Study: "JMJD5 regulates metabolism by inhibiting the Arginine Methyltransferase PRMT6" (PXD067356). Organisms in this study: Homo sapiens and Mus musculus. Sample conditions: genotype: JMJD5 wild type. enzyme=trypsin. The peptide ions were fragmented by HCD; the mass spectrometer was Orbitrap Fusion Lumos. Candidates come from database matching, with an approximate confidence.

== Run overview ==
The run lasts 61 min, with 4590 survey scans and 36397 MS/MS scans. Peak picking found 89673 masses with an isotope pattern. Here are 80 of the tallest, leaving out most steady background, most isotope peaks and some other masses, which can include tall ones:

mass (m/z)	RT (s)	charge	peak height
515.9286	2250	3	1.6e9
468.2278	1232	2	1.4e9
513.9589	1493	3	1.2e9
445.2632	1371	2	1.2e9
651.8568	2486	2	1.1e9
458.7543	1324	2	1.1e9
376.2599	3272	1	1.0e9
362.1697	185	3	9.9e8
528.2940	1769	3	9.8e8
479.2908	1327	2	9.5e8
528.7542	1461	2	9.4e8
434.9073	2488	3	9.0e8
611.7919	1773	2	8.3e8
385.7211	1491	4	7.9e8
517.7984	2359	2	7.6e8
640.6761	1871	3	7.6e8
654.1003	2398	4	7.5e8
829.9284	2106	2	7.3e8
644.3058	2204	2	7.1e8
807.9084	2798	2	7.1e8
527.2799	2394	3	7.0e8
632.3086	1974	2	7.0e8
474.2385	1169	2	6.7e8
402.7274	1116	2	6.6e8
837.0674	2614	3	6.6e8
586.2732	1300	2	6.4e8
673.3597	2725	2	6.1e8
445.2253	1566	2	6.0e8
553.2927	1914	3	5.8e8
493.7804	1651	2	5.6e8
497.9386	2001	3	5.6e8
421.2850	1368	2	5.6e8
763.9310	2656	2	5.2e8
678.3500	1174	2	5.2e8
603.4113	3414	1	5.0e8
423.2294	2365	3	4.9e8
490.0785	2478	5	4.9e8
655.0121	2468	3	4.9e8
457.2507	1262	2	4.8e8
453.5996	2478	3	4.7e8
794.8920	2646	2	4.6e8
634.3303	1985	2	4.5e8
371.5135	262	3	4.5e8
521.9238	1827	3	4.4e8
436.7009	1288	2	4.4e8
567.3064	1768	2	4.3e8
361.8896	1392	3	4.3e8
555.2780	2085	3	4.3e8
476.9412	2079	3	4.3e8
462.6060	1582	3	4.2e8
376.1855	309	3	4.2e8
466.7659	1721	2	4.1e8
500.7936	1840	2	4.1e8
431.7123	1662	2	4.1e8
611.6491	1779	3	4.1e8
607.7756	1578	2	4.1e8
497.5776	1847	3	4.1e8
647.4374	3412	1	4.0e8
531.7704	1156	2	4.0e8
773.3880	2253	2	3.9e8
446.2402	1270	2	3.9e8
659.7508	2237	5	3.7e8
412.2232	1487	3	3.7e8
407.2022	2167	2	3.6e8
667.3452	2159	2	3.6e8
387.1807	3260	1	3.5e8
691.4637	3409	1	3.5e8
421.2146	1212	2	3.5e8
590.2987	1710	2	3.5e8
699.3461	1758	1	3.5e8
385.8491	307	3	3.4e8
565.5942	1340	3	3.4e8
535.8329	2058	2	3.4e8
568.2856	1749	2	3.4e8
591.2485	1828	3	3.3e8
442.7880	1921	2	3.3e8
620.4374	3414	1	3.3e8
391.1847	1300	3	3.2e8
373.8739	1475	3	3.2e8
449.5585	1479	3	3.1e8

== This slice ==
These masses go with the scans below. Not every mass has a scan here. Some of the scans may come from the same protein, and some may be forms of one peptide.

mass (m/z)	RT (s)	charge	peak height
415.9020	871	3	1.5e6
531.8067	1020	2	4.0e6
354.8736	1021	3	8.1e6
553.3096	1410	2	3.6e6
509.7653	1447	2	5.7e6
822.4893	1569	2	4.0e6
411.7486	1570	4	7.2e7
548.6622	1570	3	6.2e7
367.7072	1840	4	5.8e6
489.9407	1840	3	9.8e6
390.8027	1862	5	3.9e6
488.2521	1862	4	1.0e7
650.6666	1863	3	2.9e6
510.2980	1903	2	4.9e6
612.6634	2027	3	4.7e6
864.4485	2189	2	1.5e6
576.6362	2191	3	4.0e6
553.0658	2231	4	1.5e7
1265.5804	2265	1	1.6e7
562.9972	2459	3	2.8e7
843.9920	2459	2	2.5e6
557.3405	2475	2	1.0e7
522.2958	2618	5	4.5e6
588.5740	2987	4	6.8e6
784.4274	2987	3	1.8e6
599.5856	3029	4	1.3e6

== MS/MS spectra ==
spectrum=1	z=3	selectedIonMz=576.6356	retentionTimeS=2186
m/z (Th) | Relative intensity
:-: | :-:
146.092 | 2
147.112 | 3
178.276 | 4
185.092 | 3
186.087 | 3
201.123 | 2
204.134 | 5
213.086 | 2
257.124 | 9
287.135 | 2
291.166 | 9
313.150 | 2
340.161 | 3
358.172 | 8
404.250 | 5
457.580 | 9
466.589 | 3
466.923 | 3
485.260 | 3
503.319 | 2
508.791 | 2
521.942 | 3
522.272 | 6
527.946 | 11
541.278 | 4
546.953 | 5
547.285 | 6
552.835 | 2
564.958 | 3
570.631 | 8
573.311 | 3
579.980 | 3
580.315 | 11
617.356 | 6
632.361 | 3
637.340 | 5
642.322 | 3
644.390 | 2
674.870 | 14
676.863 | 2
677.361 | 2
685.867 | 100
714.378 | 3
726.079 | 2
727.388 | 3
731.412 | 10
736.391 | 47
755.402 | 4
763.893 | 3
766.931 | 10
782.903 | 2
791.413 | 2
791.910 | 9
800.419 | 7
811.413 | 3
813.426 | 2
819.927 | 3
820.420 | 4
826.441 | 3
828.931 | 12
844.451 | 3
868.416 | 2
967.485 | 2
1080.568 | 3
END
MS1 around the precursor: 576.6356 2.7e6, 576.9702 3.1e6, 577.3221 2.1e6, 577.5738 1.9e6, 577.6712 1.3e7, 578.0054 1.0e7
First choice: AGQTPQERVEEVLSGK - very strong, 99%
Source protein: Fatty acyl-CoA reductase 1 (FAR1, Q8WVX9)
Peaks accounted for: 147.112: y1; 204.134: y2; 291.166: y3; 404.250: y4; 503.319: y5; 632.361: y6; 508.791: y9^2; 573.311: y10^2; 637.340: y11^2; 685.867: y12^2; 736.391: y13^2; 800.419: y14^2; 828.931: y15^2; 257.124: b3; 358.172: b4; 967.485: b9; 676.863: y12-H2O^2; 727.388: y13-H2O^2; 791.413: y14-H2O^2; 791.910: y14-NH3^2; 819.927: y15-H2O^2; 820.420: y15-NH3^2; 340.161: b4-H2O; 570.631: p-H2O^3; 186.087: int(GQ); 201.123: int(LS); 287.135: int(GQT); 677.361: y12-H2O^2 isotope

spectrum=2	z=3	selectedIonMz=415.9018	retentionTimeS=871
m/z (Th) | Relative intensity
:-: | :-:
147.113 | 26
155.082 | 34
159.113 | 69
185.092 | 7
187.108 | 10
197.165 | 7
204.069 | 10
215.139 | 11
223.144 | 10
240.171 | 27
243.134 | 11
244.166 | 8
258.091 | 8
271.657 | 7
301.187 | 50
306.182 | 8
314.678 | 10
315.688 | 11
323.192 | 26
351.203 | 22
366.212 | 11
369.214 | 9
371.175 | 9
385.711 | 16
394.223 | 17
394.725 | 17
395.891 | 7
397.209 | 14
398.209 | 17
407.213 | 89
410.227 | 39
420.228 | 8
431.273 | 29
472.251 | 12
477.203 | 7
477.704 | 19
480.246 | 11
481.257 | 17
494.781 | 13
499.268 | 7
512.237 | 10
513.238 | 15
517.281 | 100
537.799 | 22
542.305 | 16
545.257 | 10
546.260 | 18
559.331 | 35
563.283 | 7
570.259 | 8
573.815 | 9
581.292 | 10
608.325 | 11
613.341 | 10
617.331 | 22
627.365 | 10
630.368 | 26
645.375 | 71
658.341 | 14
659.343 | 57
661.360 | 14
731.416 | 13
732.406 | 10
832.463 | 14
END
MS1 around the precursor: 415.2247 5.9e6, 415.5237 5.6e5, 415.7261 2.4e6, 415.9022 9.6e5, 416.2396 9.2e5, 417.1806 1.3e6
First choice: [+43.0058]-KLETTAQQRK - strong, 90%
Source protein: Bifunctional 3'-5' exonuclease/ATP-dependent helicase WRN (WRN, Q14191)
Peaks accounted for: 147.113: y1; 431.273: y3; 559.331: y4; 630.368: y5; 315.688: y5^2; 731.416: y6; 366.212: y6^2; 832.463: y7; 481.257: y8^2; 537.799: y9^2; 542.305: y4-NH3; 271.657: y4-NH3^2; 613.341: y5-NH3; 397.209: b3-NH3; 410.227: p-NH3^3

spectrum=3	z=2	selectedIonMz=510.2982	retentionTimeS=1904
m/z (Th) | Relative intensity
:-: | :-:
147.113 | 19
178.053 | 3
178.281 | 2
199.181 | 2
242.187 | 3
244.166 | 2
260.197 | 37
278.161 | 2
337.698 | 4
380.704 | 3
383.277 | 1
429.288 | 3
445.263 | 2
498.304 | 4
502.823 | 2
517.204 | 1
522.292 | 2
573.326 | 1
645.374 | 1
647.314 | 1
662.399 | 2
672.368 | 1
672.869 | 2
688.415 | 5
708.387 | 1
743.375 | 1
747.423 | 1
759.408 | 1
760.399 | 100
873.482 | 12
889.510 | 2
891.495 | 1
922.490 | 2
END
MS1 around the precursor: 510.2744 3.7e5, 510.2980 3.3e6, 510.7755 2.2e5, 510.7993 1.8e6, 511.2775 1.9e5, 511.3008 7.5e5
First choice: LLRDFDIK - very strong, 99%
Source protein: Bifunctional 3'-5' exonuclease/ATP-dependent helicase WRN (WRN, Q14191)
Peaks accounted for: 147.113: y1; 260.197: y2; 522.292: y4; 383.277: b3; 498.304: b4; 645.374: b5; 760.399: b6; 380.704: b6^2; 873.482: b7; 242.187: y2-H2O; 743.375: b6-NH3; 199.181: a2

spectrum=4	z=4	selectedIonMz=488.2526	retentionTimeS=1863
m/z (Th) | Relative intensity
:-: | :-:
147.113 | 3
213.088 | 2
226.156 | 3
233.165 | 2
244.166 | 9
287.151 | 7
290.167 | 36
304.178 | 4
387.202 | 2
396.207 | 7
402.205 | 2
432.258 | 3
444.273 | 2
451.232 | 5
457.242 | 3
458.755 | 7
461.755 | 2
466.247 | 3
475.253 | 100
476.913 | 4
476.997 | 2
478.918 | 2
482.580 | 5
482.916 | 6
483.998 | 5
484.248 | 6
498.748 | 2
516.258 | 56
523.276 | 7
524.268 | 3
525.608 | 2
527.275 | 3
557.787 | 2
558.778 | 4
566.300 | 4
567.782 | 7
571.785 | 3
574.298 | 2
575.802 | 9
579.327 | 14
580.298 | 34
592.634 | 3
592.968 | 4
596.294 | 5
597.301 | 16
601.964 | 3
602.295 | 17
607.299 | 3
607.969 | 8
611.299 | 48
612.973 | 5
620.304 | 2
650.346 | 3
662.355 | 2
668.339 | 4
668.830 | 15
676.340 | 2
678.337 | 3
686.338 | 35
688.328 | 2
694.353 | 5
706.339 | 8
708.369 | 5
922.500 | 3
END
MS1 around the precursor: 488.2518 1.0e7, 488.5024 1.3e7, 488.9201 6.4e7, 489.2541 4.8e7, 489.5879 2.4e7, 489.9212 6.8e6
First choice: LFDRLRDENPDFREK - very strong, 99%
Source protein: Fatty acyl-CoA reductase 1 (FAR1, Q8WVX9)
Peaks accounted for: 147.113: y1; 432.258: y3; 579.327: y4; 290.167: y4^2; 694.353: y5; 396.207: y6^2; 525.608: y12^3; 612.973: y14^3; 458.755: b7^2; 523.276: b8^2; 580.298: b9^2; 387.202: b9^3; 686.338: b11^2; 601.964: b14^3; 676.340: y5-H2O; 571.785: b9-NH3^2; 233.165: a2; 483.998: p-NH3^4; 516.258: int(PDFR); 484.248: p-NH3^4 isotope

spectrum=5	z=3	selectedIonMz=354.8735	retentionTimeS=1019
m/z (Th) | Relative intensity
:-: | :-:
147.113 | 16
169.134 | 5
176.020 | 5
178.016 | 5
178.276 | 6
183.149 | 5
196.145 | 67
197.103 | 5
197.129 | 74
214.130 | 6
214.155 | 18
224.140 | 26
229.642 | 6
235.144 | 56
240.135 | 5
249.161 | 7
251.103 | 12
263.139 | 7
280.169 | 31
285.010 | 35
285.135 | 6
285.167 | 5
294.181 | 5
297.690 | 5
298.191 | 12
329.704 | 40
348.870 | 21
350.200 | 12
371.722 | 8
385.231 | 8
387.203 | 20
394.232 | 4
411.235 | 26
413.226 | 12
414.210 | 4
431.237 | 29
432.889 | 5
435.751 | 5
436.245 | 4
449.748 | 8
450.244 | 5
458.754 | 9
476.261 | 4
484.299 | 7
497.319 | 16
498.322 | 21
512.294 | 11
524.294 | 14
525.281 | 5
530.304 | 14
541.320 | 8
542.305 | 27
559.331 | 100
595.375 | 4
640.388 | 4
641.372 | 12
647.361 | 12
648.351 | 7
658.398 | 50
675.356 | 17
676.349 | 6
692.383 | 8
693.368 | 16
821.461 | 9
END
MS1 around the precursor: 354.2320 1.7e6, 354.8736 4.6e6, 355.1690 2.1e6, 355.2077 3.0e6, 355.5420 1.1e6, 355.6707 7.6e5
First choice: QIYVGRAQK - very strong, 99%
Source protein: Polyadenylate-binding protein 1 (PABPC1, P11940) (or a close relative)
Peaks accounted for: 147.113: y1; 559.331: y5; 280.169: y5^2; 658.398: y6; 329.704: y6^2; 821.461: y7; 411.235: y7^2; 458.754: b8^2; 484.299: y4-H2O; 542.305: y5-NH3; 641.372: y6-NH3; 224.140: b2-H2O; 387.203: b3-H2O; 350.200: b6-H2O^2; 449.748: b8-H2O^2; 450.244: b8-NH3^2; 214.155: a2; 348.870: p-H2O^3; 214.130: int(GR); 235.144: int(YV-CO); 263.139: int(YV); 285.167: int(GRA); 413.226: int(GRAQ); 476.261: int(YVGR)

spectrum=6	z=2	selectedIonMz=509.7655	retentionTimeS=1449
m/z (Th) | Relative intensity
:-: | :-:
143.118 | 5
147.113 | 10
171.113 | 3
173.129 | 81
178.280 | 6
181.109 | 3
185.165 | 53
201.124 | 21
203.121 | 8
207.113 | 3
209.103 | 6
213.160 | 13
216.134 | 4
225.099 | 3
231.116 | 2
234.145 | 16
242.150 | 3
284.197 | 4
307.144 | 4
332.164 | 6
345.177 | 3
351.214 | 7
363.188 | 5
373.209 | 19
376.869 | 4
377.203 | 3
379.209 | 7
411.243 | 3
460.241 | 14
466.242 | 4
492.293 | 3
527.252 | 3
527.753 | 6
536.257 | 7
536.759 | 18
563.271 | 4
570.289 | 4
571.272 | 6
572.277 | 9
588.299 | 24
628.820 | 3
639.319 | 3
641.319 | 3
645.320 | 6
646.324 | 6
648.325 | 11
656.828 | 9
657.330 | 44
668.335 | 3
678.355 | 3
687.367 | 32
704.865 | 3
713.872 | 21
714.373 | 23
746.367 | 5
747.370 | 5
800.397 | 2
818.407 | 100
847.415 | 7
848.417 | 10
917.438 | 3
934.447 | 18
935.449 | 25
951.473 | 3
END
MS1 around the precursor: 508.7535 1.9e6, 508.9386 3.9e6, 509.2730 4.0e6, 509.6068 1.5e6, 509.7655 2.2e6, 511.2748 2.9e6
First choice: SIMVQSPEK - very strong, 99%
Source protein: Bifunctional 3'-5' exonuclease/ATP-dependent helicase WRN (WRN, Q14191)
Peaks accounted for: 147.113: y1; 373.209: y3; 460.241: y4; 588.299: y5; 687.367: y6; 818.407: y7; 201.124: b2; 332.164: b3; 646.324: b6; 570.289: y5-H2O; 571.272: y5-NH3; 800.397: y7-H2O; 173.129: a2; 203.121: int(MV-CO); 231.116: int(MV)
Probably co-isolated: VLGLAHSTTGPQESK (3+, m/z 508.94): 213.160: b2; 234.145: y2; 363.188: y3; 645.320: y6; 746.367: y7; 847.415: y8; 934.447: y9

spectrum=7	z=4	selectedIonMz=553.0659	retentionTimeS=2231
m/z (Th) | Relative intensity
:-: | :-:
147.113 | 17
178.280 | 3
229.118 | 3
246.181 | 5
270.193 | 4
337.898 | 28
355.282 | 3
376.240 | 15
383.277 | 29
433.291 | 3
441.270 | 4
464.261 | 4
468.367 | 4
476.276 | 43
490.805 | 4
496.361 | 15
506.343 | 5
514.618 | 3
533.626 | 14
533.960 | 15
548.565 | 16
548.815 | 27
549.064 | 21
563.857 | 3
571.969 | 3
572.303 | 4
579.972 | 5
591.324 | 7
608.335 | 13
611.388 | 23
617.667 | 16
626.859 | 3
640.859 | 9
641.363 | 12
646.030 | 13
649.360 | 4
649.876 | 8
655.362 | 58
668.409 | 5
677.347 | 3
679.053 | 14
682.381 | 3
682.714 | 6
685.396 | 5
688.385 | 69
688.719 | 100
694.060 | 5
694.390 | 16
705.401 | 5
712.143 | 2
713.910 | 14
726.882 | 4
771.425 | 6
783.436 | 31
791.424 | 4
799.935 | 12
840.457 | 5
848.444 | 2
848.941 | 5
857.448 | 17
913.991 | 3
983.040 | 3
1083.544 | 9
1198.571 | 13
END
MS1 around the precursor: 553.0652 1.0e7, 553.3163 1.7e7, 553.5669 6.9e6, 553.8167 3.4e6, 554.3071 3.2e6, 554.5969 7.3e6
First choice: RLLIDGDGAGDDRRINLLVK - very strong, 99%
Source protein: THO complex subunit 7 (THOC7, Q6I9Y2)
Peaks accounted for: 147.113: y1; 246.181: y2; 506.343: y8^2; 337.898: y8^3; 563.857: y9^2; 376.240: y9^3; 649.876: y11^2; 685.396: y12^2; 713.910: y13^2; 476.276: y13^3; 771.425: y14^2; 514.618: y14^3; 799.935: y15^2; 533.626: y15^3; 857.448: y16^2; 571.969: y16^3; 913.991: y17^2; 270.193: b2; 383.277: b3; 496.361: b4; 611.388: b5; 668.409: b6; 783.436: b7; 840.457: b8; 1083.544: b11; 1198.571: b12; 579.972: b16^3; 617.667: b17^3; 655.362: b18^3; 688.385: b19^3; 641.363: y11-NH3^2; 705.401: y13-NH3^2; 791.424: y15-NH3^2; 848.444: y16-H2O^2; 848.941: y16-NH3^2; 355.282: a3; 468.367: a4; 548.565: p-H2O^4; 548.815: p-NH3^4; 229.118: int(ID); 533.960: y15^3 isotope; 549.064: p-NH3^4 isotope; 572.303: y16^3 isotope; 688.719: b19^3 isotope

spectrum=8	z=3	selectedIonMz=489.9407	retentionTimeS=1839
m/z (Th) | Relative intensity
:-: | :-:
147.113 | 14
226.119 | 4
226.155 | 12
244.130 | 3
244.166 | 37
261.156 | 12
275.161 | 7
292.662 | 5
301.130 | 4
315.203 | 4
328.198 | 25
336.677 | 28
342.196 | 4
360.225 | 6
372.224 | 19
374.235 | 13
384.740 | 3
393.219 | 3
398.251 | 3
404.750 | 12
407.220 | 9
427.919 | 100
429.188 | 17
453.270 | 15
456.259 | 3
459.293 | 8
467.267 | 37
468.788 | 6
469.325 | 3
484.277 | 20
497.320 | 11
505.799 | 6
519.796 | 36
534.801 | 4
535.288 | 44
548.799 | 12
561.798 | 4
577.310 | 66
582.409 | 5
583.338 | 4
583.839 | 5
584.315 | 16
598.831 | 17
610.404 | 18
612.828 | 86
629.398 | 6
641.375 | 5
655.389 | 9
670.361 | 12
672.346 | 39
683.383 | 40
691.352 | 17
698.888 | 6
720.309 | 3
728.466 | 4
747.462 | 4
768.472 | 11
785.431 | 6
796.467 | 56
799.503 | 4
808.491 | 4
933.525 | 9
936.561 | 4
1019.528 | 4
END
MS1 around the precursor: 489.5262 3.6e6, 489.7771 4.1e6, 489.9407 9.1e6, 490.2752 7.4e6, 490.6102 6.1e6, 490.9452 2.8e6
First choice: ADIRQVIHYGAPK - very strong, 99%
Source protein: Bifunctional 3'-5' exonuclease/ATP-dependent helicase WRN (WRN, Q14191)
Peaks accounted for: 147.113: y1; 244.166: y2; 315.203: y3; 372.224: y4; 535.288: y5; 672.346: y6; 336.677: y6^2; 785.431: y7; 393.219: y7^2; 641.375: y11^2; 427.919: y11^3; 698.888: y12^2; 456.259: b4; 584.315: b5; 292.662: b5^2; 683.383: b6; 342.196: b6^2; 796.467: b7; 933.525: b8; 467.267: b8^2; 548.799: b9^2; 577.310: b10^2; 612.828: b11^2; 226.155: y2-H2O; 655.389: a6; 768.472: a7; 226.119: int(GAP); 301.130: int(HY); 398.251: int(IRQ); 429.188: int(HYGA); 497.320: int(IRQV)

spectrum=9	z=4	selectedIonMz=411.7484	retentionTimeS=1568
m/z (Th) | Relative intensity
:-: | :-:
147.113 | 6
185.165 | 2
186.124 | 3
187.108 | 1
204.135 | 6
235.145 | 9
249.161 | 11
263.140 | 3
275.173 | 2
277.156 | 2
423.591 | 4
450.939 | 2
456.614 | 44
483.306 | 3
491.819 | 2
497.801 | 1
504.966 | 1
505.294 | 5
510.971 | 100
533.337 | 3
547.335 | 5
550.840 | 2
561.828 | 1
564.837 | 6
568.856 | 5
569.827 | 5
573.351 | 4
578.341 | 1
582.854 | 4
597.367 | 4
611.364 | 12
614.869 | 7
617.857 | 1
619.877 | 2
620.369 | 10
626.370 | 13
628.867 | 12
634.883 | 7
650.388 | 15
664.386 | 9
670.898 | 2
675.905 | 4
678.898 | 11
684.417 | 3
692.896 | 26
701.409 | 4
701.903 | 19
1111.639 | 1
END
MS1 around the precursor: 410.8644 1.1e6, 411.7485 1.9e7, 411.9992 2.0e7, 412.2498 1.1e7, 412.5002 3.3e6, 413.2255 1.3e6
First choice: IYVLLRRQAQQAGK - very strong, 99%
Source protein: Enhancer of rudimentary homolog (ERH, P84090)
Peaks accounted for: 147.113: y1; 204.135: y2; 275.173: y3; 578.341: y10^2; 634.883: y11^2; 423.591: y11^3; 684.417: y12^2; 456.614: y12^3; 510.971: y13^3; 277.156: b2; 186.124: y2-H2O; 187.108: y2-NH3; 569.827: y10-NH3^2; 626.370: y11-NH3^2; 675.905: y12-NH3^2; 249.161: a2; 235.145: int(YV-CO); 263.140: int(YV)

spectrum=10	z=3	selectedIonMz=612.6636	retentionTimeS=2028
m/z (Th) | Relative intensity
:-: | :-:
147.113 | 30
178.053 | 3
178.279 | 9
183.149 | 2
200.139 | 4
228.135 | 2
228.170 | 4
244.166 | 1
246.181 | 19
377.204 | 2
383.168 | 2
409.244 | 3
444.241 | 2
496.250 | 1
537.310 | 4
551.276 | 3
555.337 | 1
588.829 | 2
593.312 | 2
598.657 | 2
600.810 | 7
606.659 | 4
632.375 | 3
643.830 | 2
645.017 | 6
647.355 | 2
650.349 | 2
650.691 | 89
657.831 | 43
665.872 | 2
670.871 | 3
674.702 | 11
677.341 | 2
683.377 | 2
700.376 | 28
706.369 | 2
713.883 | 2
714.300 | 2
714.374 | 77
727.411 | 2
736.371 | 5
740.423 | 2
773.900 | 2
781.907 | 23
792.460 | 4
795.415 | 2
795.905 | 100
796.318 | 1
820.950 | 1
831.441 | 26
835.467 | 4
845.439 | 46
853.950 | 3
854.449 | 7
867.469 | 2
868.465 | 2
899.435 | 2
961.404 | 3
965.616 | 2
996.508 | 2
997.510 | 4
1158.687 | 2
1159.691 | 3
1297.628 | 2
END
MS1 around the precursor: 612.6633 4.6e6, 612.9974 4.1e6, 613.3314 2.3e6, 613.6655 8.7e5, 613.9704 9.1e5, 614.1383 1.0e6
First choice: [-17.0265]-QDRITRYQGVNLYVK - very strong, 99%
Source protein: Polyadenylate-binding protein 1 (PABPC1, P11940)
Peaks accounted for: 147.113: y1; 246.181: y2; 409.244: y3; 792.460: y7; 670.871: y11^2; 727.411: y12^2; 537.310: y13^3; 383.168: b3; 496.250: b4; 377.204: b6^2; 551.276: b9^2; 600.810: b10^2; 657.831: b11^2; 714.374: b12^2; 795.905: b13^2; 845.439: b14^2; 228.170: y2-H2O; 736.371: b6-NH3; 899.435: b7-NH3; 1297.628: b11-NH3; 606.659: p-H2O^3; 200.139: int(NL-CO); 228.135: int(NL)

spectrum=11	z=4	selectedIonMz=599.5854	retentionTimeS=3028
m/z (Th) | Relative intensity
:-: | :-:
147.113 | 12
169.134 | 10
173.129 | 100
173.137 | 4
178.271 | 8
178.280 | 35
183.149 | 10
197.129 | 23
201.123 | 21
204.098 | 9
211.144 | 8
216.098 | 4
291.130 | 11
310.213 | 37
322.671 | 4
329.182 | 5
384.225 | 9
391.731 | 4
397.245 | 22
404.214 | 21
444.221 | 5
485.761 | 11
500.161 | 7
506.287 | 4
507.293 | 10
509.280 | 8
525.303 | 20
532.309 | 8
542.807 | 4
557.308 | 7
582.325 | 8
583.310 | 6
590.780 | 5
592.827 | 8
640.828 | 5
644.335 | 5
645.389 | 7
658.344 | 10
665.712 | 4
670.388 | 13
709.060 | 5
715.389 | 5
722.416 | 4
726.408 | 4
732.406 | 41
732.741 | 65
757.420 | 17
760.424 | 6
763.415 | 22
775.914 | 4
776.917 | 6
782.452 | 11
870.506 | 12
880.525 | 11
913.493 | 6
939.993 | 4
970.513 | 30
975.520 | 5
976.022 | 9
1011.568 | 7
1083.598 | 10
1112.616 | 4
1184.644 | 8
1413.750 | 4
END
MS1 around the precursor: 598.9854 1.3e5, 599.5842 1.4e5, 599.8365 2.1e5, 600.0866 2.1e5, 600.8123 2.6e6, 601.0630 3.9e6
First choice: SIAESRILPLMTIGMHLSQAVK - very strong, 99%
Source protein: Bifunctional 3'-5' exonuclease/ATP-dependent helicase WRN (WRN, Q14191)
Peaks accounted for: 147.113: y1; 532.309: y5; 645.389: y6; 782.452: y7; 391.731: y7^2; 913.493: y8; 970.513: y9; 485.761: y9^2; 1083.598: y10; 1184.644: y11; 592.827: y11^2; 658.344: y12^2; 763.415: y14^2; 509.280: y14^3; 665.712: y18^3; 732.406: y20^3; 201.123: b2; 644.335: b6; 322.671: b6^2; 757.420: b7; 870.506: b8; 976.022: b18^2; 173.129: a2; 183.149: int(LP-CO); 211.144: int(LP); 216.098: int(SQ); 329.182: int(LSQ); 444.221: int(AESR); 732.741: y20^3 isotope

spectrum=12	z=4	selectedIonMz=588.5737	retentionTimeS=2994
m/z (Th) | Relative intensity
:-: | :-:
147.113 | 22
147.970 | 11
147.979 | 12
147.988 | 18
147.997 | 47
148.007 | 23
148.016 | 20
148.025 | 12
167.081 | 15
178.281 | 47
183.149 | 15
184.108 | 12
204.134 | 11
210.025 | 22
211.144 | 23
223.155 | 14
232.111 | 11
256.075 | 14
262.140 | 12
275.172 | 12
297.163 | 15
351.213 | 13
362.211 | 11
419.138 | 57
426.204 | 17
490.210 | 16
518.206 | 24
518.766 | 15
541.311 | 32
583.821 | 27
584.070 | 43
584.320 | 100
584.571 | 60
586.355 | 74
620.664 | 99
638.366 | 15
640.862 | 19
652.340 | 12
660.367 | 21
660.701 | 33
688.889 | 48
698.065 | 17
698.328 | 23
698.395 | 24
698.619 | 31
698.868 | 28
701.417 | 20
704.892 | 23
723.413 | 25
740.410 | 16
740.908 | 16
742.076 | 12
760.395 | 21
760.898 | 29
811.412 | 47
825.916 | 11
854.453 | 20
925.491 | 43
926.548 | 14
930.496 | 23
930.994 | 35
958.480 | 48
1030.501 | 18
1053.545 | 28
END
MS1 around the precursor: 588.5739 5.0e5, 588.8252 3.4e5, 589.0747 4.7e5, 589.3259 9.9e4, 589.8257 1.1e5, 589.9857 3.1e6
First choice: QMLGERLFPLIQAMHPTLAGK - very strong, 99%
Source protein: Polyadenylate-binding protein 1 (PABPC1, P11940) (or a close relative)
Peaks accounted for: 147.113: y1; 204.134: y2; 275.172: y3; 586.355: y6; 723.413: y7; 362.211: y7^2; 854.453: y8; 925.491: y9; 1053.545: y10; 583.821: y11^2; 688.889: y13^2; 660.367: y18^3; 698.065: y19^3; 518.766: y10-NH3^2; 698.328: b6-NH3; 811.412: b7-NH3; 958.480: b8-NH3; 640.862: b11-H2O^2; 704.892: b12-H2O^2; 740.410: b13-H2O^2; 740.908: b13-NH3^2; 232.111: a2; 584.070: p-H2O^4; 584.320: p-NH3^4; 183.149: int(PL-CO); 211.144: int(PL); 584.571: p-NH3^4 isotope; 660.701: y18^3 isotope; 698.395: y19^3 isotope

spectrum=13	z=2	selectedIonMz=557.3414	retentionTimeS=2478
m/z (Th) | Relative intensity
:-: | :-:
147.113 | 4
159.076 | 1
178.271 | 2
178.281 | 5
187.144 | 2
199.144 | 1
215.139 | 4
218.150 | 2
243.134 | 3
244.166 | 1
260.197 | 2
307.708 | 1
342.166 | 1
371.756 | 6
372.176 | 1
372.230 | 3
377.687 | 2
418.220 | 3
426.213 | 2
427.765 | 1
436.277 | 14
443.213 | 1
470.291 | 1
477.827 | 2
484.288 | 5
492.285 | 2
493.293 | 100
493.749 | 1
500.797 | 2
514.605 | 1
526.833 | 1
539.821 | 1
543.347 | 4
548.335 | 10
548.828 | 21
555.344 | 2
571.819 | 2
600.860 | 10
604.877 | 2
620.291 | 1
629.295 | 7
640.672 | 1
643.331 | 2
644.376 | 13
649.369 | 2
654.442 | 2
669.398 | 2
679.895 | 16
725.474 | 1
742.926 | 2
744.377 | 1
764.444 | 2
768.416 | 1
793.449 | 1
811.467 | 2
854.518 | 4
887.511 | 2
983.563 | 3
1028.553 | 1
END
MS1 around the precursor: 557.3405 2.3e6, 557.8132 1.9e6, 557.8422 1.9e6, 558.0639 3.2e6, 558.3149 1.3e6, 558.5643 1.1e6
First choice: not identified

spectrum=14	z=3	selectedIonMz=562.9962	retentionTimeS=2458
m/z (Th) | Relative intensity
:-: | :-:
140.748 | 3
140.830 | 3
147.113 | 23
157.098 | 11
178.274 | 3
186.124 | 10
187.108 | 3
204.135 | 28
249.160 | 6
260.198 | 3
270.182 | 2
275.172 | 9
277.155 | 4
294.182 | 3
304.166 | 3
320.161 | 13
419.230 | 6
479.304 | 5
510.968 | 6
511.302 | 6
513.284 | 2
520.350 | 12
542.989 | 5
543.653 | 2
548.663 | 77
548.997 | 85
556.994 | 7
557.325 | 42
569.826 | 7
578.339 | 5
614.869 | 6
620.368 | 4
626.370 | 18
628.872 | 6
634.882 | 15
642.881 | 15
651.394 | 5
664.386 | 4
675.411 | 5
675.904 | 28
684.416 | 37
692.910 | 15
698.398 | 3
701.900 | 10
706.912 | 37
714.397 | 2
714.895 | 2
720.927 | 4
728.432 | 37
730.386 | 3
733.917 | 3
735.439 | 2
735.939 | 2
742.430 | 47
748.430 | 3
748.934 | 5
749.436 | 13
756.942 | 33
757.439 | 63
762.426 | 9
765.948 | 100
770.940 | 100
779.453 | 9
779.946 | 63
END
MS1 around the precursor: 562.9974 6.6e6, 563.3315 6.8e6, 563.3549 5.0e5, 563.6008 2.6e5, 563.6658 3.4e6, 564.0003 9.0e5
Relative to scan 9, this peptide measures about 43.00 Da heavier. Shared peaks include that scan's y1, y2, y3, y10^2, y11^2, y12^2 and y13^3. Shifted by that mass: that scan's b2 to 320.161.
First choice: [+43.0058]-IYVLLRRQAQQAGK - strong, 85%; alternatively another sequence or form - very weak, 15%
Source protein: Enhancer of rudimentary homolog (ERH, P84090)
Peaks accounted for: 147.113: y1; 204.135: y2; 275.172: y3; 730.386: y7; 578.339: y10^2; 634.882: y11^2; 684.416: y12^2; 765.948: y13^2; 510.968: y13^3; 157.098: b1; 320.161: b2; 419.230: b3; 479.304: b7^2; 642.881: b10^2; 706.912: b11^2; 742.430: b12^2; 770.940: b13^2; 186.124: y2-H2O; 187.108: y2-NH3; 513.284: y9-NH3^2; 569.826: y10-NH3^2; 626.370: y11-NH3^2; 675.904: y12-NH3^2; 757.439: y13-NH3^2; 698.398: b11-NH3^2; 733.917: b12-NH3^2; 762.426: b13-NH3^2; 556.994: p-H2O^3; 557.325: p-NH3^3; 511.302: y13^3 isotope

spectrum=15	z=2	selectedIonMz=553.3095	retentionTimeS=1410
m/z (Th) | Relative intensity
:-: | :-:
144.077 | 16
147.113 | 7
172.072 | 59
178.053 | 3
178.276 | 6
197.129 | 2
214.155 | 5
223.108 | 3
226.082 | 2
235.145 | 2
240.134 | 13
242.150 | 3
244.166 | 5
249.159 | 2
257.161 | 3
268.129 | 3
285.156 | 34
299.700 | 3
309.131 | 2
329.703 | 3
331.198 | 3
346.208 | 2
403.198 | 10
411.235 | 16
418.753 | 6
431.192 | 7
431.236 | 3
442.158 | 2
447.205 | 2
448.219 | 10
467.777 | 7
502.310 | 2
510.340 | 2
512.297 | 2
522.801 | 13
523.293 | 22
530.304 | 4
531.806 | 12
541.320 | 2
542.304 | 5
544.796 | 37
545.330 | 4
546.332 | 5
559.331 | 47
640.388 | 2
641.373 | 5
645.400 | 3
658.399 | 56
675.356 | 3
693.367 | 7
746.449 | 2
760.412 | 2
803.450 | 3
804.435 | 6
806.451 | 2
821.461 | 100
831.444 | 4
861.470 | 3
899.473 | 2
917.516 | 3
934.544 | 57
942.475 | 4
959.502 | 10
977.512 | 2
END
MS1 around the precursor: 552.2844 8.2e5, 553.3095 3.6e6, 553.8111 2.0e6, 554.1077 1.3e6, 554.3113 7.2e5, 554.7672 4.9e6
Compared with scan 5, the neutral mass is about 43.01 Da heavier. Shared peaks include scan 5's y1, y5, y6, y6^2, y7 and y7^2.
First choice: [+43.0058]-QIYVGRAQK - strong, 90%
Source protein: Polyadenylate-binding protein 1 (PABPC1, P11940) (or a close relative)
Peaks accounted for: 147.113: y1; 346.208: y3; 502.310: y4; 559.331: y5; 658.399: y6; 329.703: y6^2; 821.461: y7; 411.235: y7^2; 934.544: y8; 467.777: y8^2; 172.072: b1; 285.156: b2; 448.219: b3; 760.412: b6; 831.444: b7; 959.502: b8; 542.304: y5-NH3; 641.373: y6-NH3; 804.435: y7-NH3; 917.516: y8-NH3; 268.129: b2-NH3; 431.192: b3-NH3; 942.475: b8-NH3; 144.077: a1; 257.161: a2; 803.450: a7; 544.796: p-NH3^2

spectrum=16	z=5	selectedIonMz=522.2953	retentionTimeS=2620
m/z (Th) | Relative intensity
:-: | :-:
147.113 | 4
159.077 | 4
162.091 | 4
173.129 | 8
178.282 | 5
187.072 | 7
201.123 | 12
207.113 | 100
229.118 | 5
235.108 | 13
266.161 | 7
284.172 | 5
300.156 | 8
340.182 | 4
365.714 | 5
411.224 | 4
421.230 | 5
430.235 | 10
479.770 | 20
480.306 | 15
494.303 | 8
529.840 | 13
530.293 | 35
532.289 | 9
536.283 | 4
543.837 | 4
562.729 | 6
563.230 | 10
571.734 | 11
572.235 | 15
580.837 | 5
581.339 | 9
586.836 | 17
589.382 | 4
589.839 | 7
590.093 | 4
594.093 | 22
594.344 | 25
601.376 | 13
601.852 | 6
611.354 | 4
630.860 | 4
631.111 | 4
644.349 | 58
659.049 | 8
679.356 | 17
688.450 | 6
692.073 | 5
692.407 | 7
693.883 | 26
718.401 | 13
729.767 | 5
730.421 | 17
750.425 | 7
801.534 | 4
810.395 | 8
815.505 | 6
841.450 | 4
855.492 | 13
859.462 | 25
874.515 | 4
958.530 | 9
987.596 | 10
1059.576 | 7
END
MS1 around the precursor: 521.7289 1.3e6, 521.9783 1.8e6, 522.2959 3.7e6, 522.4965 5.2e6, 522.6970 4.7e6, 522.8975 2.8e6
First choice: SFGELVHKPLLVDLTVEEGQRLK - very strong, 99%
Source protein: Mitogen-activated protein kinase kinase kinase kinase 4 (MAP4K4, O95819)
Peaks accounted for: 147.113: y1; 601.376: y5; 730.421: y6; 365.714: y6^2; 859.462: y7; 430.235: y7^2; 958.530: y8; 479.770: y8^2; 1059.576: y9; 530.293: y9^2; 586.836: y10^2; 644.349: y11^2; 693.883: y12^2; 750.425: y13^2; 855.492: y15^2; 659.049: y17^3; 692.073: y18^3; 729.767: y19^3; 235.108: b2; 611.354: b11^2; 718.401: b13^2; 841.450: y7-H2O; 421.230: y7-H2O^2; 207.113: a2; 159.077: int(GE-CO); 173.129: int(TV-CO); 187.072: int(GE); 201.123: int(TV); 229.118: int(DL); 266.161: int(HK); 300.156: int(GEL); 692.407: y18^3 isotope

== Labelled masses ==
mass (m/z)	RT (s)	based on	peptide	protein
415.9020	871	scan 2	[+43.0058]-KLETTAQQRK	WRN
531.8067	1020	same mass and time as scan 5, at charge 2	QIYVGRAQK	PABPC1 (or a close relative)
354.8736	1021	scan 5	QIYVGRAQK	PABPC1 (or a close relative)
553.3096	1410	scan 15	[+43.0058]-QIYVGRAQK	PABPC1 (or a close relative)
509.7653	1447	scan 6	SIMVQSPEK	WRN
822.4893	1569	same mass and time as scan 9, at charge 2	IYVLLRRQAQQAGK	ERH
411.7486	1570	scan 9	IYVLLRRQAQQAGK	ERH
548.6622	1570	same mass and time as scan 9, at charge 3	IYVLLRRQAQQAGK	ERH
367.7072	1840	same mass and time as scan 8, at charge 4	ADIRQVIHYGAPK	WRN
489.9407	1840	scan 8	ADIRQVIHYGAPK	WRN
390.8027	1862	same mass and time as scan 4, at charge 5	LFDRLRDENPDFREK	FAR1
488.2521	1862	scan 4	LFDRLRDENPDFREK	FAR1
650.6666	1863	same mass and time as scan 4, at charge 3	LFDRLRDENPDFREK	FAR1
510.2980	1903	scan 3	LLRDFDIK	WRN
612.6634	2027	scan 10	[-17.0265]-QDRITRYQGVNLYVK	PABPC1
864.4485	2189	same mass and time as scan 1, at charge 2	AGQTPQERVEEVLSGK	FAR1
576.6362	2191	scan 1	AGQTPQERVEEVLSGK	FAR1
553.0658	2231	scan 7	RLLIDGDGAGDDRRINLLVK	THOC7
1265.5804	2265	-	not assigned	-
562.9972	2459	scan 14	[+43.0058]-IYVLLRRQAQQAGK	ERH
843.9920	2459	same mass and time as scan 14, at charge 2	[+43.0058]-IYVLLRRQAQQAGK	ERH
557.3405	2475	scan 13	not assigned	-
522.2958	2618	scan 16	SFGELVHKPLLVDLTVEEGQRLK	MAP4K4
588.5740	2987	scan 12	QMLGERLFPLIQAMHPTLAGK	PABPC1 (or a close relative)
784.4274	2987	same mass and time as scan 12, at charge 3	QMLGERLFPLIQAMHPTLAGK	PABPC1 (or a close relative)
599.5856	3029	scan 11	SIAESRILPLMTIGMHLSQAVK	WRN

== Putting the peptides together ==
- Scans 1 and 4: 2 peptides of Fatty acyl-CoA reductase 1 (FAR1, Q8WVX9). These scans cover residues 48-78 of its 515 residues.
- Scans 2, 3, 6, 8 and 11: 5 peptides of Bifunctional 3'-5' exonuclease/ATP-dependent helicase WRN (WRN, Q14191). These scans cover residues 5-14, 147-154, 831-843, 1128-1136 and 1275-1296 of its 1432 residues.
- Scans 5, 10, 12 and 15: 3 peptides of Polyadenylate-binding protein 1 (PABPC1, P11940). These scans cover residues 260-268, 285-299 and 560-580 of its 636 residues. 2 of the peptides could also come from a close relative.